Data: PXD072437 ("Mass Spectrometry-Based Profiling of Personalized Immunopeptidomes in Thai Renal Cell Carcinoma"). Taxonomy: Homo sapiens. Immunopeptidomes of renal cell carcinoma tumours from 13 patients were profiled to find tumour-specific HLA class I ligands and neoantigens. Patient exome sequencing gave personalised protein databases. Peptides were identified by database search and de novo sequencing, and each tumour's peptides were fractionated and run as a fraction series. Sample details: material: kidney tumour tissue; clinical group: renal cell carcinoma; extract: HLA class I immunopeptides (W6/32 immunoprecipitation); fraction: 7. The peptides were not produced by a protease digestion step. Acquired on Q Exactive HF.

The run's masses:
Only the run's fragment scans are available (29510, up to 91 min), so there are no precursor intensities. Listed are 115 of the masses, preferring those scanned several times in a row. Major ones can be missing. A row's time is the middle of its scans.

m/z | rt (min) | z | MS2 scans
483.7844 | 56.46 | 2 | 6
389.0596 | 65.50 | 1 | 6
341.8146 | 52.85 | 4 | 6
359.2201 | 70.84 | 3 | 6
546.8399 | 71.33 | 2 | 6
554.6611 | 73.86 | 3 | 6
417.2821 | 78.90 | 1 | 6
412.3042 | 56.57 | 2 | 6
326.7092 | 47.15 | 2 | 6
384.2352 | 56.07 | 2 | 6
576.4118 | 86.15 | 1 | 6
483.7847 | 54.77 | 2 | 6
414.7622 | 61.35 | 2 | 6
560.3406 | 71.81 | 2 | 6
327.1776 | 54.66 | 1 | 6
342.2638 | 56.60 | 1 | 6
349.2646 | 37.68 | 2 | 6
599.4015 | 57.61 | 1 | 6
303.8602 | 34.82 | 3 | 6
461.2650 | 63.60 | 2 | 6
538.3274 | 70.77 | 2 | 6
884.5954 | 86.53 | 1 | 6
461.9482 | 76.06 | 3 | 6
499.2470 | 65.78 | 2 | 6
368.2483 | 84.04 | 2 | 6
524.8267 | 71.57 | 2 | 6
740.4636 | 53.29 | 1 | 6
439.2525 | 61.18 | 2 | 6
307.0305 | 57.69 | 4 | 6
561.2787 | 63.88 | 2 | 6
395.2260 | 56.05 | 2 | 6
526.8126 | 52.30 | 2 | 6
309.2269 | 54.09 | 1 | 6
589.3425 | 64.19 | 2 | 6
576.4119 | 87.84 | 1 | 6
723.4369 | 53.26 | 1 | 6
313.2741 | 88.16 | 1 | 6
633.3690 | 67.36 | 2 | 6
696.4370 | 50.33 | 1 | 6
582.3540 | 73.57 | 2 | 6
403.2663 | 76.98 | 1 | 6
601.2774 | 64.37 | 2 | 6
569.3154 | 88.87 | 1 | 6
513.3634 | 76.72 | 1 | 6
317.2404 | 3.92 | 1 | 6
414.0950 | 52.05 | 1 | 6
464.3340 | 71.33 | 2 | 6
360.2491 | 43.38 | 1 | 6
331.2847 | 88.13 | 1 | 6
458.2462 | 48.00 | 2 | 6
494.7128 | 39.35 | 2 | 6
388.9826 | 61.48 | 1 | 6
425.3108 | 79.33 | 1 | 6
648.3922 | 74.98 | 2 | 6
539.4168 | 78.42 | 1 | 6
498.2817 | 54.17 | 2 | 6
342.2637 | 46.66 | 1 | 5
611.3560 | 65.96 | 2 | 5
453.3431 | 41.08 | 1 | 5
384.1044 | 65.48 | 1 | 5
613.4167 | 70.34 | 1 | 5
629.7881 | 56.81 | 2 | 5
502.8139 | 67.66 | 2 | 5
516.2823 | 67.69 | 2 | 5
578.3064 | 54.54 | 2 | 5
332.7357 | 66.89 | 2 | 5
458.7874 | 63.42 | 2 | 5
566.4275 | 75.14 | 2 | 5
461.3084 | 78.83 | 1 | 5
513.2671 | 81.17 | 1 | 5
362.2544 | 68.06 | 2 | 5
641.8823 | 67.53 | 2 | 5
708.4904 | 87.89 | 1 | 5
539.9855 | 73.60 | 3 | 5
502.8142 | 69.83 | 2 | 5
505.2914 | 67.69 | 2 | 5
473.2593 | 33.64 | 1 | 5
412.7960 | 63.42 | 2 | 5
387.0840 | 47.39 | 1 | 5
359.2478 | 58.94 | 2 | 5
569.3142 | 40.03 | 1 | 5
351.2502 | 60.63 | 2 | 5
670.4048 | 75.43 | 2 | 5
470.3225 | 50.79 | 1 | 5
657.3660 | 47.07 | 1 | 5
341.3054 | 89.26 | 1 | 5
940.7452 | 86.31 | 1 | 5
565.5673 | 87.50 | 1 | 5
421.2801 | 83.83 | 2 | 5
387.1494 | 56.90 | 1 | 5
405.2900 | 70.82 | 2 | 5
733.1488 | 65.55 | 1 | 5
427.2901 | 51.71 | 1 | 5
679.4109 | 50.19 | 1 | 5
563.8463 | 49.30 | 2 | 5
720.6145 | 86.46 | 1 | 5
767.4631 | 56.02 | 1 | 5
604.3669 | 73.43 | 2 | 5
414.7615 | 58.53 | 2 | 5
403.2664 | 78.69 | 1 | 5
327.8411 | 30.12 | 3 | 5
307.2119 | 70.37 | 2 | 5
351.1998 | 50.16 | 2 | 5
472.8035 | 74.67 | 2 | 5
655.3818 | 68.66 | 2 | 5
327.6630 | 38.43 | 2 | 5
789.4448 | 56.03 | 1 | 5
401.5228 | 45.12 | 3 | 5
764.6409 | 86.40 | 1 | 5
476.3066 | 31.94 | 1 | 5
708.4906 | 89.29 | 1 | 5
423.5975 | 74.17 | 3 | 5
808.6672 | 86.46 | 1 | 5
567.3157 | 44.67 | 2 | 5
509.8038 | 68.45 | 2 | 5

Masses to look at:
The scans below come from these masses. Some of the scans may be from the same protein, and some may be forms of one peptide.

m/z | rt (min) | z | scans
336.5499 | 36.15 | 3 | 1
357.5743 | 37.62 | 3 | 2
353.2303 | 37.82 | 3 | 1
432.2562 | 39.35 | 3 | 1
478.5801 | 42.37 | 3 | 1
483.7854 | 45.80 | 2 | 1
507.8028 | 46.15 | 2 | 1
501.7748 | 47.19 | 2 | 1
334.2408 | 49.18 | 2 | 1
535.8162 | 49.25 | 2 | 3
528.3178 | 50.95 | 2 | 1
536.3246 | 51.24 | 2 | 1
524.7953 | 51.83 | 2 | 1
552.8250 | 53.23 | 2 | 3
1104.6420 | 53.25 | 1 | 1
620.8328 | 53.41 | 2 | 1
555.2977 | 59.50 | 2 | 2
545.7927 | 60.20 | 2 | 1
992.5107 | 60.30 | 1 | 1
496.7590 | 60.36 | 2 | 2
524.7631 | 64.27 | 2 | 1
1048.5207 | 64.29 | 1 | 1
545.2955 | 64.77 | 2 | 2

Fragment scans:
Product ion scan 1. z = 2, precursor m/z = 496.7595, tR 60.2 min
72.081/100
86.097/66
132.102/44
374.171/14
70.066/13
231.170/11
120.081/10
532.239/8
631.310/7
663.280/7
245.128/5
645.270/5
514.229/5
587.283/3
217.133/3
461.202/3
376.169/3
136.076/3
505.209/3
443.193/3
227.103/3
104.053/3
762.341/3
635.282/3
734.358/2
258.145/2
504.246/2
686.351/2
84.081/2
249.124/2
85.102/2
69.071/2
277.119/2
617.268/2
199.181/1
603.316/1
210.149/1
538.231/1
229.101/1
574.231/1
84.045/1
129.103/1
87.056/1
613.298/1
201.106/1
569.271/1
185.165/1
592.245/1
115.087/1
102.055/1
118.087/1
Proposed sequence: MPFESAVVI
P(correct): 99%
What each peak is:
72.08,immonium V
86.10,immonium L/I
132.10,y1
374.17,internal-PFE
70.07,immonium P
231.17,y2
120.08,immonium F
532.24,internal-PFESA
631.31,internal-PFESAV
663.28,b6
245.13,internal-PF
645.27,b6-H2O
217.13,internal-PF-CO
461.20,internal-PFES
376.17,b3
505.21,b4
104.05,immonium M
635.28,a6
258.15,internal-SAV
249.12,internal-FE-CO
277.12,internal-FE
229.10,b2
574.23,b5-H2O
84.05,immonium E-H2O
201.11,a2
592.25,b5
102.06,immonium E

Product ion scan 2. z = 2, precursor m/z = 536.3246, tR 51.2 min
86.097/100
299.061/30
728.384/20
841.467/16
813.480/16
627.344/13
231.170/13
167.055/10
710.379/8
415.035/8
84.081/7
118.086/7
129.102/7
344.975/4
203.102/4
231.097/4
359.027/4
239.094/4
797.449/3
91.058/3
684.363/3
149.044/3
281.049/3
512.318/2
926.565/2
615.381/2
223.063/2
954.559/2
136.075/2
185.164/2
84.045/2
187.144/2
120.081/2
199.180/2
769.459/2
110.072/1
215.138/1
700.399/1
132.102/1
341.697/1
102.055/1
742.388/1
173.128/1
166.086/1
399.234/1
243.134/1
Proposed sequence: RELIDTILV
P(correct): 99%
What each peak is:
86.10,immonium L/I
728.38,b6
627.34,b5
231.17,y2
710.38,b6-H2O
118.09,y1
512.32,b4
926.57,a8
954.56,b8
84.05,immonium E-H2O
187.14,internal-TI-CO
215.14,internal-TI
700.40,a6
102.06,immonium E
399.23,b3
243.13,internal-EL

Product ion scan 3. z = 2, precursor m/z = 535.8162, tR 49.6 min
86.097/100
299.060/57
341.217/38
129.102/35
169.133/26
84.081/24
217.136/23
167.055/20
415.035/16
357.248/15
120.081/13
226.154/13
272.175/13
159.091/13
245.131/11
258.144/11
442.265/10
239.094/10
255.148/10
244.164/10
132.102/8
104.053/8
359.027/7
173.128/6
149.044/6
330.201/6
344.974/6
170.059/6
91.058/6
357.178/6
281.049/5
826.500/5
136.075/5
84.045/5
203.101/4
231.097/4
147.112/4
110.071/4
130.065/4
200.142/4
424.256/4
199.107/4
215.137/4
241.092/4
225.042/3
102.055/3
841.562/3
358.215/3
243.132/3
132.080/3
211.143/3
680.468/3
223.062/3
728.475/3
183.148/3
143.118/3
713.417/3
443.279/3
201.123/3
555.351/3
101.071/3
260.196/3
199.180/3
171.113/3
Proposed sequence: PFLENLIPK
P(correct): 55%
Other possibilities: LMIENLPKL (5%); other (40%)
What each peak is under the best match:
86.10,immonium L/I
341.22,internal-NLI
129.10,y1-H2O
84.08,immonium K-NH3
217.14,a2
357.25,y3
120.08,immonium F
226.15,y2-H2O
245.13,b2
244.16,y2
357.18,internal-LEN
826.50,y7
84.05,immonium E-H2O
147.11,y1
102.06,immonium E
358.22,b3
713.42,y6

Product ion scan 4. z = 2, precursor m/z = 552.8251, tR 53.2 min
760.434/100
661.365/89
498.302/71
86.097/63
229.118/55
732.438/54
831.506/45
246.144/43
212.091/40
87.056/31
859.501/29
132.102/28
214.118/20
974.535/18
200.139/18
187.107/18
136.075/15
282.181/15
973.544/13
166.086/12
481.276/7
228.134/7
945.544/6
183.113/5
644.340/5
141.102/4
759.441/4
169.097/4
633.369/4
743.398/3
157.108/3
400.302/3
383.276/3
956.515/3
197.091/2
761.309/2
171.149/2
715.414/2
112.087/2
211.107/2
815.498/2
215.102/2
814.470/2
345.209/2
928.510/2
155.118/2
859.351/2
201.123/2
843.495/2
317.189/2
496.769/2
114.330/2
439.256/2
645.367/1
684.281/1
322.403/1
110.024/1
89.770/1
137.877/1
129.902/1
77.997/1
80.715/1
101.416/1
Proposed sequence: RLLDYVVNI
P(correct): 99%
What each peak is:
760.43,b6
661.37,b5
498.30,b4
86.10,immonium L/I
229.12,y2-NH3
732.44,a6
831.51,a7
246.14,y2
87.06,immonium N
859.50,b7
132.10,y1
214.12,internal-VN
136.08,immonium Y
973.54,b8
481.28,b4-NH3
228.13,y2-H2O
945.54,a8
644.34,b5-NH3
633.37,a5
383.28,b3
956.52,b8-NH3
112.09,immonium R-NH3
345.21,y3

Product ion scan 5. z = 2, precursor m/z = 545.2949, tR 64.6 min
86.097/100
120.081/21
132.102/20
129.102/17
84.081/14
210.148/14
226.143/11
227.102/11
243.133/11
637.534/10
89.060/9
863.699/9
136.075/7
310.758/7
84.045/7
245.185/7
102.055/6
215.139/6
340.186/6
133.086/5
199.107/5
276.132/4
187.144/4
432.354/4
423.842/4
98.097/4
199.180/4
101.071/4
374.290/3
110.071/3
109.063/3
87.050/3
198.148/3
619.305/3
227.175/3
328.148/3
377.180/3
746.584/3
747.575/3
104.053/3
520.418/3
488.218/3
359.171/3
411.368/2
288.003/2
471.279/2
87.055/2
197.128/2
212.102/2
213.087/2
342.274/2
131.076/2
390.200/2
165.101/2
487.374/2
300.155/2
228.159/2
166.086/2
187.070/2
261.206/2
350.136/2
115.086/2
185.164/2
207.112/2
Proposed sequence: LEFQTPELL
P(correct): 95%
What each peak is:
86.10,immonium L/I
120.08,immonium F
132.10,y1
227.10,internal-PE
243.13,b2
84.05,immonium E-H2O
245.19,y2
102.06,immonium E
215.14,a2
340.19,internal-PEL
199.11,internal-TP
276.13,internal-FQ
101.07,immonium Q
619.31,b5
227.18,y2-H2O
328.15,internal-TPE
377.18,internal-FQT
359.17,internal-FQT-H2O
471.28,y4
390.20,b3

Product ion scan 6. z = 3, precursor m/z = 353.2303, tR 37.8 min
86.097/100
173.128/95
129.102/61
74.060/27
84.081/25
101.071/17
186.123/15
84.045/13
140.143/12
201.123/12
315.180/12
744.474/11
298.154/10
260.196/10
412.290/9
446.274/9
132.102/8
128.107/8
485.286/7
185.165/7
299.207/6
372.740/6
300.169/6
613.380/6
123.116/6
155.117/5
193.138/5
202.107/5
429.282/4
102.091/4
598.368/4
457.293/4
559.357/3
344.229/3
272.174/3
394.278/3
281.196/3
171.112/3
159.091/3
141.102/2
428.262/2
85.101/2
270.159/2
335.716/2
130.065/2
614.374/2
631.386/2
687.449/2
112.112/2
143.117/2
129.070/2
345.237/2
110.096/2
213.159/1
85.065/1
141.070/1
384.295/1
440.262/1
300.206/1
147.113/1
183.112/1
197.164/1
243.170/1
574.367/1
Proposed sequence: TVLGKIWKL
P(correct): 99%
What each peak is:
86.10,immonium L/I
173.13,a2
74.06,a1
84.08,immonium K-NH3
186.12,internal-GK
201.12,b2
315.18,internal-WK
744.47,y6
260.20,y2
412.29,internal-LGKI
446.27,y3
132.10,y1
485.29,internal-GKIW
185.17,internal-VL-CO
299.21,internal-LGK
372.74,y6^2+
300.17,internal-IW
429.28,y7^2+
559.36,y4
344.23,y5^2+
272.17,internal-IW-CO
171.11,internal-LG
159.09,immonium W
428.26,y3-H2O
335.72,y5-NH3^2+
687.45,y5
143.12,internal-LG-CO
213.16,internal-VL
183.11,b2-H2O
243.17,y2-NH3

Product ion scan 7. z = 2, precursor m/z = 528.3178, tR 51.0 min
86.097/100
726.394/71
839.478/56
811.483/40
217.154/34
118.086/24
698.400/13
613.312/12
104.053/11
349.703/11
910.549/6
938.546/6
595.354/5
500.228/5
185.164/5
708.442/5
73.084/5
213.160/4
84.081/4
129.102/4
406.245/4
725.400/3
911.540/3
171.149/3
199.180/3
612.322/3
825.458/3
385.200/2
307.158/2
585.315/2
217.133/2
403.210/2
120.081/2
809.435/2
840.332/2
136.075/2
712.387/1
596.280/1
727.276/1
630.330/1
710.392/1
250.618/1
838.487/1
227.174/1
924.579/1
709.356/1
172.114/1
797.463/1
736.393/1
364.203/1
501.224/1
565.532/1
Proposed sequence: MPRDILIVV
P(correct): 99%
What each peak is:
86.10,immonium L/I
726.39,b6
839.48,b7
811.48,a7
217.15,y2
118.09,y1
698.40,a6
613.31,b5
104.05,immonium M
910.55,a8
938.55,b8
595.35,internal-PRDIL
500.23,b4
185.16,internal-IV-CO
708.44,internal-PRDILI
213.16,internal-IV
199.18,internal-IL-CO
385.20,b3
307.16,b5^2+
585.32,a5
596.28,b5-NH3
250.62,b4^2+
227.17,internal-IL
924.58,y8

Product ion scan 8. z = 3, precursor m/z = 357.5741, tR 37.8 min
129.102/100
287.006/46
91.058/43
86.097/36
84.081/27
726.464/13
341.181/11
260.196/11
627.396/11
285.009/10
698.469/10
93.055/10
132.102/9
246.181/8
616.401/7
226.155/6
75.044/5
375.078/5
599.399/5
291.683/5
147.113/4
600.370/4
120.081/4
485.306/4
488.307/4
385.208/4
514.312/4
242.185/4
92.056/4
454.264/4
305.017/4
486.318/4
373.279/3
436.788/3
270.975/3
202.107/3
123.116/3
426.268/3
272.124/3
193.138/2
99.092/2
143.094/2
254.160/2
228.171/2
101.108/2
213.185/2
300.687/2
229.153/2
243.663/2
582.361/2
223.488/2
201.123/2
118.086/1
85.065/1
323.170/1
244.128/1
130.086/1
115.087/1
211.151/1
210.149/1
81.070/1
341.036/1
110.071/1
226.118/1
Proposed sequence: VPRIFLVKV
P(correct): 90%
What each peak is:
86.10,immonium L/I
84.08,immonium K-NH3
726.46,b6
698.47,a6
246.18,y2
120.08,immonium F
486.32,y8^2+
228.17,y2-H2O
101.11,immonium K
229.15,y2-NH3
118.09,y1

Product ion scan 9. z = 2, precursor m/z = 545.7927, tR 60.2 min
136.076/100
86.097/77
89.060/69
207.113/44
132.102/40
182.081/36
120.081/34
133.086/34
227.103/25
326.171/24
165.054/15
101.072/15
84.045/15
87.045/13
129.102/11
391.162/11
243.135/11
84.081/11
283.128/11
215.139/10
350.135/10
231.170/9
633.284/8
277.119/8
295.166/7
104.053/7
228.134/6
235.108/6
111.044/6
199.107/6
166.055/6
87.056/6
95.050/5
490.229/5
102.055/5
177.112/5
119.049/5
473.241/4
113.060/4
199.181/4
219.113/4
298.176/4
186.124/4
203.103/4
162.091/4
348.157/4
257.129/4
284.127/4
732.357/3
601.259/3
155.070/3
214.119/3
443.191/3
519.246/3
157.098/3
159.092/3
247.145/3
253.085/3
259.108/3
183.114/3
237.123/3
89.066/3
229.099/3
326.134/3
Proposed sequence: LEFENVQVL
P(correct): 98%
What each peak is:
86.10,immonium L/I
132.10,y1
120.08,immonium F
101.07,immonium Q
84.05,immonium E-H2O
391.16,internal-FEN
243.14,b2
215.14,a2
231.17,y2
633.28,b5
87.06,immonium N
490.23,internal-FENV
102.06,immonium E
732.36,b6
519.25,b4

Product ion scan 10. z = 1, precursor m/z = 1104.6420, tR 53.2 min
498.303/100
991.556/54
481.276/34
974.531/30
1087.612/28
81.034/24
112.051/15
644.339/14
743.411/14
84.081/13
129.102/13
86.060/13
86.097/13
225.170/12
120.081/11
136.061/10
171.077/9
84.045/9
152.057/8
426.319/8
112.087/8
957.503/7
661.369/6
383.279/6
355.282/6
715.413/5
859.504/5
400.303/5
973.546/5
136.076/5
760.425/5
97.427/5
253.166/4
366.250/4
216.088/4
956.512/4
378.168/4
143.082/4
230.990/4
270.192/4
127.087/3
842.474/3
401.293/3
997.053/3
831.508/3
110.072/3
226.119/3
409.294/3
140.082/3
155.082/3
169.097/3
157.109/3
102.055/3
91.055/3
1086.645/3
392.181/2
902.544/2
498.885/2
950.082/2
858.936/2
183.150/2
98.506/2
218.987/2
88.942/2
Same neutral mass as scan 4, in a different charge state and at about the same time. The peaks in common include that scan's b3, b4, b5, b7 and b8.
Proposed sequence: RLLDYVVNI
P(correct): 99%
What each peak is:
498.30,b4
481.28,b4-NH3
1087.61,p-NH3
644.34,b5-NH3
743.41,b6-NH3
86.10,immonium L/I
112.09,immonium R-NH3
661.37,b5
383.28,b3
355.28,a3
859.50,b7
973.55,b8
136.08,immonium Y
956.51,b8-NH3
378.17,internal-DYV
270.19,b2
842.47,b7-NH3
831.51,a7
392.18,internal-LDY

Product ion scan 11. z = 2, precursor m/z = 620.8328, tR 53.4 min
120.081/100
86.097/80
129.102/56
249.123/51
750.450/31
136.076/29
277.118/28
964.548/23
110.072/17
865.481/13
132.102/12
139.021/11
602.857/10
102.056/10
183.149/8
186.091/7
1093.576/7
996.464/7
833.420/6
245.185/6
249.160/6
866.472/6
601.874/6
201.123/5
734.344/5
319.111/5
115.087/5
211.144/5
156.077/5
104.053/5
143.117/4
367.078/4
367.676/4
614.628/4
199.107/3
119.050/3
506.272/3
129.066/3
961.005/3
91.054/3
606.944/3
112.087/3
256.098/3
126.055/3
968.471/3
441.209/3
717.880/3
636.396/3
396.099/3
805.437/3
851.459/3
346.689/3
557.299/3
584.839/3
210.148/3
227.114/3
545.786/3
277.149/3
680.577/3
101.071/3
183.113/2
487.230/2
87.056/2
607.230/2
Proposed sequence: FEVDSRVYLL
P(correct): 99%
What each peak is:
120.08,immonium F
86.10,immonium L/I
249.12,a2
750.45,y6
136.08,immonium Y
277.12,b2
964.55,y8
865.48,y7
132.10,y1
102.06,immonium E
1093.58,y9
996.46,b8
833.42,b7
245.19,y2
734.34,b6
367.68,b6^2+
506.27,internal-SRVY
112.09,immonium R-NH3

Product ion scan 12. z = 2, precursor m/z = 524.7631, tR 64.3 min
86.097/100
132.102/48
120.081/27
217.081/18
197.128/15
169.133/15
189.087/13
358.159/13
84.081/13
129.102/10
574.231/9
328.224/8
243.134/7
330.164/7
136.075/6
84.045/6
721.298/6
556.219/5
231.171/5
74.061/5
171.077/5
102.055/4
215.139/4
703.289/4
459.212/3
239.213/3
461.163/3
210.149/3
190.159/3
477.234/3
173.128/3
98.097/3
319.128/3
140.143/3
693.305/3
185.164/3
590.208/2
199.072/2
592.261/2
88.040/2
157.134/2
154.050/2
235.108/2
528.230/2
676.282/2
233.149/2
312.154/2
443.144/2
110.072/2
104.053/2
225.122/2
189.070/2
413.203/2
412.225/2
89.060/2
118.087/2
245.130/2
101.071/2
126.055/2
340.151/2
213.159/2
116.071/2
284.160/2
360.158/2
Proposed sequence: SELEDFPVL
P(correct): 99%
What each peak is:
86.10,immonium L/I
132.10,y1
120.08,immonium F
217.08,b2
197.13,internal-PV
169.13,internal-PV-CO
189.09,a2
358.16,internal-LED
574.23,b5
328.22,y3
243.13,internal-EL
330.16,b3
84.05,immonium E-H2O
721.30,b6
556.22,b5-H2O
231.17,y2
102.06,immonium E
215.14,internal-EL-CO
703.29,b6-H2O
459.21,b4
693.31,a6
199.07,b2-H2O
88.04,immonium D
312.15,b3-H2O
225.12,internal-EL-H2O
245.13,internal-FP
340.15,internal-LED-H2O
213.16,y2-H2O

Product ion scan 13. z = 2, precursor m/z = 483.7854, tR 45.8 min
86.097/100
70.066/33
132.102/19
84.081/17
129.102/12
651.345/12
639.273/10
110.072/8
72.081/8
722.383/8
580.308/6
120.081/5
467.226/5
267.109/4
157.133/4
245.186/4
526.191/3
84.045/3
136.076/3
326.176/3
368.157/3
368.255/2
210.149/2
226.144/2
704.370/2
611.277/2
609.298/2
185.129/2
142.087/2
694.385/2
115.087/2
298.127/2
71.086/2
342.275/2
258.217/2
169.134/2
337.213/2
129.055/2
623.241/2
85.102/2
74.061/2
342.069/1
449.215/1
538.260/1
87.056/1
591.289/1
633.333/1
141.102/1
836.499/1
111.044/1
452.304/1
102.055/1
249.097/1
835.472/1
Proposed sequence: HETVIAALL
P(correct): 99%
What each peak is:
86.10,immonium L/I
132.10,y1
651.35,b6
110.07,immonium H
72.08,immonium V
722.38,b7
580.31,b5
467.23,b4
267.11,b2
157.13,internal-IA-CO
245.19,y2
84.05,immonium E-H2O
326.18,b6^2+
368.16,b3
704.37,b7-H2O
185.13,internal-IA
694.39,a7
74.06,immonium T
449.22,b4-H2O
633.33,b6-H2O
102.06,immonium E
249.10,b2-H2O
835.47,b8

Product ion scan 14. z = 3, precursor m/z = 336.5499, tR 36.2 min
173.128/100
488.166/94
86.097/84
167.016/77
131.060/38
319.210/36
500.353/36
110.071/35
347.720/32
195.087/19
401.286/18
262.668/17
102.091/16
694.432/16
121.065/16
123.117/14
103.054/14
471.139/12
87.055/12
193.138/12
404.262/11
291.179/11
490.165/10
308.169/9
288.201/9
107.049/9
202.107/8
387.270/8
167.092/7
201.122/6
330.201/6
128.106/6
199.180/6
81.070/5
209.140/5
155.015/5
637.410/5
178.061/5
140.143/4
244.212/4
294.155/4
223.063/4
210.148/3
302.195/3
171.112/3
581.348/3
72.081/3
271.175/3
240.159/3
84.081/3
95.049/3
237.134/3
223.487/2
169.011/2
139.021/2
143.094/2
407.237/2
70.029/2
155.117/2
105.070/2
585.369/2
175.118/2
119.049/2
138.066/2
Proposed sequence: SLLGHVIRL
P(correct): 90%
What each peak is:
173.13,a2
86.10,immonium L/I
319.21,y5^2+
500.35,y4
110.07,immonium H
347.72,y6^2+
195.09,internal-GH
401.29,y3
694.43,y6
404.26,y7^2+
308.17,internal-LGH
288.20,y2
167.09,internal-GH-CO
201.12,b2
209.14,internal-HV-CO
637.41,y5
294.16,internal-GHV
171.11,internal-LG
72.08,immonium V
271.18,y2-NH3
237.13,internal-HV
407.24,internal-LGHV

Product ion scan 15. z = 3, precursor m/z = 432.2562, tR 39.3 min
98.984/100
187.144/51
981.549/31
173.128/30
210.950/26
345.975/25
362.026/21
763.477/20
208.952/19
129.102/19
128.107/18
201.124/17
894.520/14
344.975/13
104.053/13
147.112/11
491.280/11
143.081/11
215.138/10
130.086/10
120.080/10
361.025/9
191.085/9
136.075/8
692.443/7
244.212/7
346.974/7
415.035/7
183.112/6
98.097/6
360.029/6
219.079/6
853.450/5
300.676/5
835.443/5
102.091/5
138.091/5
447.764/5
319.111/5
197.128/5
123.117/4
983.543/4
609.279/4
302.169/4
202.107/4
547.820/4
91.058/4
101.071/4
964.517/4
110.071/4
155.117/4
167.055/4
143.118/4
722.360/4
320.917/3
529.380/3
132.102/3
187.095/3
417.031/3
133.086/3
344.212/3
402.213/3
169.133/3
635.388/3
Proposed sequence: VTLSMAYRLLK
P(correct): 99%
What each peak is:
187.14,y3^2+
981.55,y8
173.13,a2
763.48,y6
129.10,y1-H2O
201.12,b2
894.52,y7
104.05,immonium M
147.11,y1
491.28,y8^2+
130.09,y1-NH3
136.08,immonium Y
692.44,y5
183.11,b2-H2O
447.76,y7^2+
302.17,internal-TLS
547.82,y9^2+
964.52,y8-NH3
529.38,y4

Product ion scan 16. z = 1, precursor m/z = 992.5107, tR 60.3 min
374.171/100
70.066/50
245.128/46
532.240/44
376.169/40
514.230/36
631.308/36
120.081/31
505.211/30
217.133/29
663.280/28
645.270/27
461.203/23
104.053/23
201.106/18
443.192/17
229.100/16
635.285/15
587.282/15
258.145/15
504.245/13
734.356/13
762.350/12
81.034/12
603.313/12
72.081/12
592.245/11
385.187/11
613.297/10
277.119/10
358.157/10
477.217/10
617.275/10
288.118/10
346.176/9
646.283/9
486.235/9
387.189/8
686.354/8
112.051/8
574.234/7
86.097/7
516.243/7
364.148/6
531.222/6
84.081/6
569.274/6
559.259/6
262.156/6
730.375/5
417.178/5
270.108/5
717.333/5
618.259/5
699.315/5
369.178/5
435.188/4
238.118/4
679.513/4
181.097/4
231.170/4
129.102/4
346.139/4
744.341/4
The same neutral mass as scan 1, in a different charge state and at about the same time. Shared peaks include scan 1's b2, b3, b4, b5, b6 and y2.
Proposed sequence: MPFESAVVI
P(correct): 99%
What each peak is:
374.17,internal-PFE
70.07,immonium P
532.24,internal-PFESA
376.17,b3
631.31,internal-PFESAV
120.08,immonium F
505.21,b4
663.28,b6
645.27,b6-H2O
461.20,internal-PFES
104.05,immonium M
201.11,a2
229.10,b2
635.29,a6
258.15,internal-SAV
734.36,a7
762.35,b7
72.08,immonium V
592.25,b5
477.22,a4
288.12,internal-ESA
387.19,internal-ESAV
574.23,b5-H2O
86.10,immonium L/I
364.15,internal-FES
270.11,internal-ESA-H2O
435.19,internal-FESA
231.17,y2
346.14,internal-FES-H2O
744.34,b7-H2O

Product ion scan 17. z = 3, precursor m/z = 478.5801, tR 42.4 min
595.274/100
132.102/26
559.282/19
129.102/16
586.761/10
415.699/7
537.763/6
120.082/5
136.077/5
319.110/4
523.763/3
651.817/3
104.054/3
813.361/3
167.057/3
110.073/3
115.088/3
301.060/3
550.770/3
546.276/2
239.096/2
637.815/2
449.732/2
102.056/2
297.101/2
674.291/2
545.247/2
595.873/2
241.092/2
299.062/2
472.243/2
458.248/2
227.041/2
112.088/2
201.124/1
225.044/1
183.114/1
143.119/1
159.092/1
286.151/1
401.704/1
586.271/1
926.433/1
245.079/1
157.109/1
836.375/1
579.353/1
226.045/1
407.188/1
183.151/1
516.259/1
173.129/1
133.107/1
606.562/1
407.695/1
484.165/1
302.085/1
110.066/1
Proposed sequence: REMQERIMDLL
P(correct): 99%
What each peak is:
595.27,b9^2+
132.10,y1
586.76,b9-NH3^2+
415.70,b6^2+
537.76,b8^2+
651.82,b10^2+
104.05,immonium M
813.36,b6-NH3
102.06,immonium E
674.29,b5
545.25,b4
472.24,b7^2+
112.09,immonium R-NH3
286.15,b2
586.27,b9-H2O^2+
407.19,b6-NH3^2+
516.26,internal-RIMD
133.11,y1 isotope

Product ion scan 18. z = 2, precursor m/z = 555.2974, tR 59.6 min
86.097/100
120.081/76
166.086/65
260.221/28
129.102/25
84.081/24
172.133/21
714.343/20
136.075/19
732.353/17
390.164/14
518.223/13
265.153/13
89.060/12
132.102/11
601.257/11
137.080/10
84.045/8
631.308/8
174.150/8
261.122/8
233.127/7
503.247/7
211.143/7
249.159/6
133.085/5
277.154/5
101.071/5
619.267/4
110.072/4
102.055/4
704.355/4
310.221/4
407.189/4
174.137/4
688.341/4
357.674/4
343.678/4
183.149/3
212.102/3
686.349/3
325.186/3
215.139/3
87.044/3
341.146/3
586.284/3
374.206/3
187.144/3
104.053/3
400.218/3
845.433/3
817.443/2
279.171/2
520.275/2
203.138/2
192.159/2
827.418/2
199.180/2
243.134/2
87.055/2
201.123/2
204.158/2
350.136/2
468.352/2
Proposed sequence: LPYEQTIVF
P(correct): 99%
What each peak is:
86.10,immonium L/I
120.08,immonium F
166.09,y1
714.34,b6-H2O
136.08,immonium Y
732.35,b6
390.16,internal-PYE
518.22,internal-PYEQ
265.15,y2
84.05,immonium E-H2O
631.31,b5
261.12,internal-PY
233.13,internal-PY-CO
503.25,b4
211.14,b2
101.07,immonium Q
619.27,internal-PYEQT
102.06,immonium E
704.36,a6
183.15,a2
215.14,internal-TI
374.21,b3
187.14,internal-TI-CO
845.43,b7
817.44,a7
827.42,b7-H2O

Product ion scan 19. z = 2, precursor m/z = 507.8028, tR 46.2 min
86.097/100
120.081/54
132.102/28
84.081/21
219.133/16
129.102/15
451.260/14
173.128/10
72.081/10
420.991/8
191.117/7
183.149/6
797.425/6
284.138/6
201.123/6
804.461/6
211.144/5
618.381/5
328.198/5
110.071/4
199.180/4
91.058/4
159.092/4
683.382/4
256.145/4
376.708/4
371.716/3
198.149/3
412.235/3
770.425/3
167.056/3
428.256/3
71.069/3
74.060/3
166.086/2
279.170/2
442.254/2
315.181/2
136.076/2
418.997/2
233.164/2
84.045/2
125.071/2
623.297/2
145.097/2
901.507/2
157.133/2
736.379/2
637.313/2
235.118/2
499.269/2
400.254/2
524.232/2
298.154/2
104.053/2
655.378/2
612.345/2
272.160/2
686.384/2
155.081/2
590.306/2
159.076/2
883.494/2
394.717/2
Proposed sequence: LPWKSLASI
P(correct): 99%
What each peak is:
86.10,immonium L/I
132.10,y1
84.08,immonium K-NH3
219.13,y2
451.26,y8^2+
183.15,a2
284.14,internal-PW
201.12,y2-H2O
804.46,y7
211.14,b2
618.38,y6
159.09,immonium W
683.38,internal-PWKSLA
256.15,internal-PW-CO
412.24,internal-PWK
442.25,b8^2+
315.18,internal-WK
901.51,y8
400.25,internal-KSLA
612.35,b5
272.16,y3-H2O
159.08,internal-AS
883.49,b8

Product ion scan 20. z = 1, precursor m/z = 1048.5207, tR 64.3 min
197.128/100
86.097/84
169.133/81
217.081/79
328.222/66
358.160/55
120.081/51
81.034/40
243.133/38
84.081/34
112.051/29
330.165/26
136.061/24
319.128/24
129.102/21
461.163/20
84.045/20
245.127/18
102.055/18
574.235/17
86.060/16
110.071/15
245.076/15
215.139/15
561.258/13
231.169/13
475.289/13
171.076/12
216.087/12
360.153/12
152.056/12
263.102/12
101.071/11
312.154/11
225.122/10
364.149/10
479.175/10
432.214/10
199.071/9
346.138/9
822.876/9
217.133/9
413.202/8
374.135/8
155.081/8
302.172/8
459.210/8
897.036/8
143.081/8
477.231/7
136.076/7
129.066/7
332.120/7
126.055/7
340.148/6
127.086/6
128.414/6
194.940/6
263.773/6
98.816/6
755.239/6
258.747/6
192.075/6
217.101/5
Same neutral mass as scan 12, in a different charge state and at about the same time. Recurring here: scan 12's b2, b3, b4, b5, y2 and y3.
Proposed sequence: SELEDFPVL
P(correct): 99%
What each peak is:
86.10,immonium L/I
217.08,b2
328.22,y3
358.16,internal-LED
120.08,immonium F
330.17,b3
84.05,immonium E-H2O
102.06,immonium E
574.24,b5
231.17,y2
475.29,y4
360.15,internal-DFP
302.17,a3
459.21,b4
340.15,internal-LED-H2O

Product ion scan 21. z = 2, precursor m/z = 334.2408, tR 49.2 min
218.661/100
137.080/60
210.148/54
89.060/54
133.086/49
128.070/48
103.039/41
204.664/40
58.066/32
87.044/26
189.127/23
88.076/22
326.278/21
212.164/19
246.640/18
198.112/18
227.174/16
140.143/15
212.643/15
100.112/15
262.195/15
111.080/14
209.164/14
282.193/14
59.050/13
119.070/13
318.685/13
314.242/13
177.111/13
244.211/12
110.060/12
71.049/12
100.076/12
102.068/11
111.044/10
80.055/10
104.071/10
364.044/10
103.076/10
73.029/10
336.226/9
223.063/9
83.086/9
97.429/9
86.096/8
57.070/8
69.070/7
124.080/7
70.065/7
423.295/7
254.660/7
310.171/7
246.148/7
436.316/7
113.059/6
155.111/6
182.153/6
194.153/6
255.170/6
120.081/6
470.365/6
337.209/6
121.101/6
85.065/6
Proposed sequence: unassigned

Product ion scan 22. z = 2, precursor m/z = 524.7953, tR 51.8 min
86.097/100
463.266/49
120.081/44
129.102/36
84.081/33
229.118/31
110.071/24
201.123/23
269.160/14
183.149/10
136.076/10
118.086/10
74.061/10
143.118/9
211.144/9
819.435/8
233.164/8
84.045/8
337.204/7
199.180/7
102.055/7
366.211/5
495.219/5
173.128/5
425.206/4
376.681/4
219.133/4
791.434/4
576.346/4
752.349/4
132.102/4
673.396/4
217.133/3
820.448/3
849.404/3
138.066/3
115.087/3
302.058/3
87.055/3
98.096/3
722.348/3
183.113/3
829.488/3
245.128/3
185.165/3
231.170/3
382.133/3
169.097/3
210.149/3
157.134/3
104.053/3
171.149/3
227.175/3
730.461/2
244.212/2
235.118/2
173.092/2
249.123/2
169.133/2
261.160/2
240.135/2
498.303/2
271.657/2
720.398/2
Proposed sequence: VEFPLPPHL
P(correct): 99%
What each peak is:
86.10,immonium L/I
463.27,y4
120.08,immonium F
229.12,b2
110.07,immonium H
201.12,a2
269.16,y2
183.15,internal-PL-CO
211.14,internal-PL
84.05,immonium E-H2O
337.20,y6^2+
102.06,immonium E
366.21,y3
576.35,y5
132.10,y1
673.40,y6
217.13,internal-FP-CO
245.13,internal-FP
235.12,internal-PH

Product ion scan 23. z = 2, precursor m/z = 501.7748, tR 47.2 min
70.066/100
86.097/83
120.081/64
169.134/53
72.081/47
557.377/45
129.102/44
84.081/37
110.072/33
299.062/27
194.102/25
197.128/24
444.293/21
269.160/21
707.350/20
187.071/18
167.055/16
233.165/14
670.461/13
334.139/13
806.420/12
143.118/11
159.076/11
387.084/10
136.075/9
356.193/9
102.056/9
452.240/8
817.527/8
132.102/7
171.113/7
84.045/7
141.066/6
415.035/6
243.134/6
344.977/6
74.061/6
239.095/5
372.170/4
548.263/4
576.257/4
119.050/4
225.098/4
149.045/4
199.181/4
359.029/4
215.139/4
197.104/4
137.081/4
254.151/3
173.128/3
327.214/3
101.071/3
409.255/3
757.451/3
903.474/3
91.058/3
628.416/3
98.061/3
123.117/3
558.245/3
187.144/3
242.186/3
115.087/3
Proposed sequence: VPVGFFSHI
P(correct): 99%
What each peak is:
70.07,immonium P
86.10,immonium L/I
120.08,immonium F
169.13,a2
72.08,immonium V
110.07,immonium H
197.13,b2
269.16,y2
707.35,y6
806.42,y7
356.19,y3
452.24,y8^2+
132.10,y1
225.10,internal-SH
197.10,internal-SH-CO
254.15,internal-PVG
903.47,y8

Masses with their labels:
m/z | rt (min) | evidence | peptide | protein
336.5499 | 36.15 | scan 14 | SLLGHVIRL | -
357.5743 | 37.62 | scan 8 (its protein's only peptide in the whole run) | VPRIFLVKV | SLC67A1 (rests on one peptide)
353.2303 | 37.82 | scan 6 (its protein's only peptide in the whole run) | TVLGKIWKL | EHD1 (rests on one peptide)
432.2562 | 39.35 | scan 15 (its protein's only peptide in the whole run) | VTLSMAYRLLK | MGST1 (rests on one peptide)
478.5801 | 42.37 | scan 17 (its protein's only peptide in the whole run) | REMQERIMDLL | TOM1L1 (rests on one peptide)
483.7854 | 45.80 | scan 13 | HETVIAALL | RANBP6
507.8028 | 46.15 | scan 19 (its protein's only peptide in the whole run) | LPWKSLASI | MTA2 (rests on one peptide)
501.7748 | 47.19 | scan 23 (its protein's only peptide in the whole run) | VPVGFFSHI | HELZ2 (rests on one peptide)
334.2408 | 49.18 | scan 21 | unknown | -
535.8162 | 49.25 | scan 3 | PFLENLIPK (uncertain) | -
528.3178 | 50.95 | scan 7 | MPRDILIVV | GATM
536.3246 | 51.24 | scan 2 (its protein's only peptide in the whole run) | RELIDTILV | BIRC2 (or a close relative) (rests on one peptide)
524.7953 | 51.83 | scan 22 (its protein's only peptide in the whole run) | VEFPLPPHL | DHX40 (rests on one peptide)
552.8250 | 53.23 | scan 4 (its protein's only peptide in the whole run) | RLLDYVVNI | KANK2 (rests on one peptide)
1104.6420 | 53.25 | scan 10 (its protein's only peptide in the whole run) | RLLDYVVNI | KANK2 (rests on one peptide)
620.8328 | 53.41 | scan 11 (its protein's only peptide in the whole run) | FEVDSRVYLL | POLR2H (rests on one peptide)
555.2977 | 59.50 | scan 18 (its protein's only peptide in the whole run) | LPYEQTIVF | HIPK2 (rests on one peptide)
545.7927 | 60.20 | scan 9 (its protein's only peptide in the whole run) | LEFENVQVL | HNF4A (rests on one peptide)
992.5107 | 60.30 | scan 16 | MPFESAVVI | TBC1D9B
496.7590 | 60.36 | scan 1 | MPFESAVVI | TBC1D9B
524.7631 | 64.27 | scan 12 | SELEDFPVL | EXD2
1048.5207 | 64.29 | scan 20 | SELEDFPVL | EXD2
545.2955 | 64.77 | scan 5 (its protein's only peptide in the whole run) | LEFQTPELL | YTHDC2 (rests on one peptide)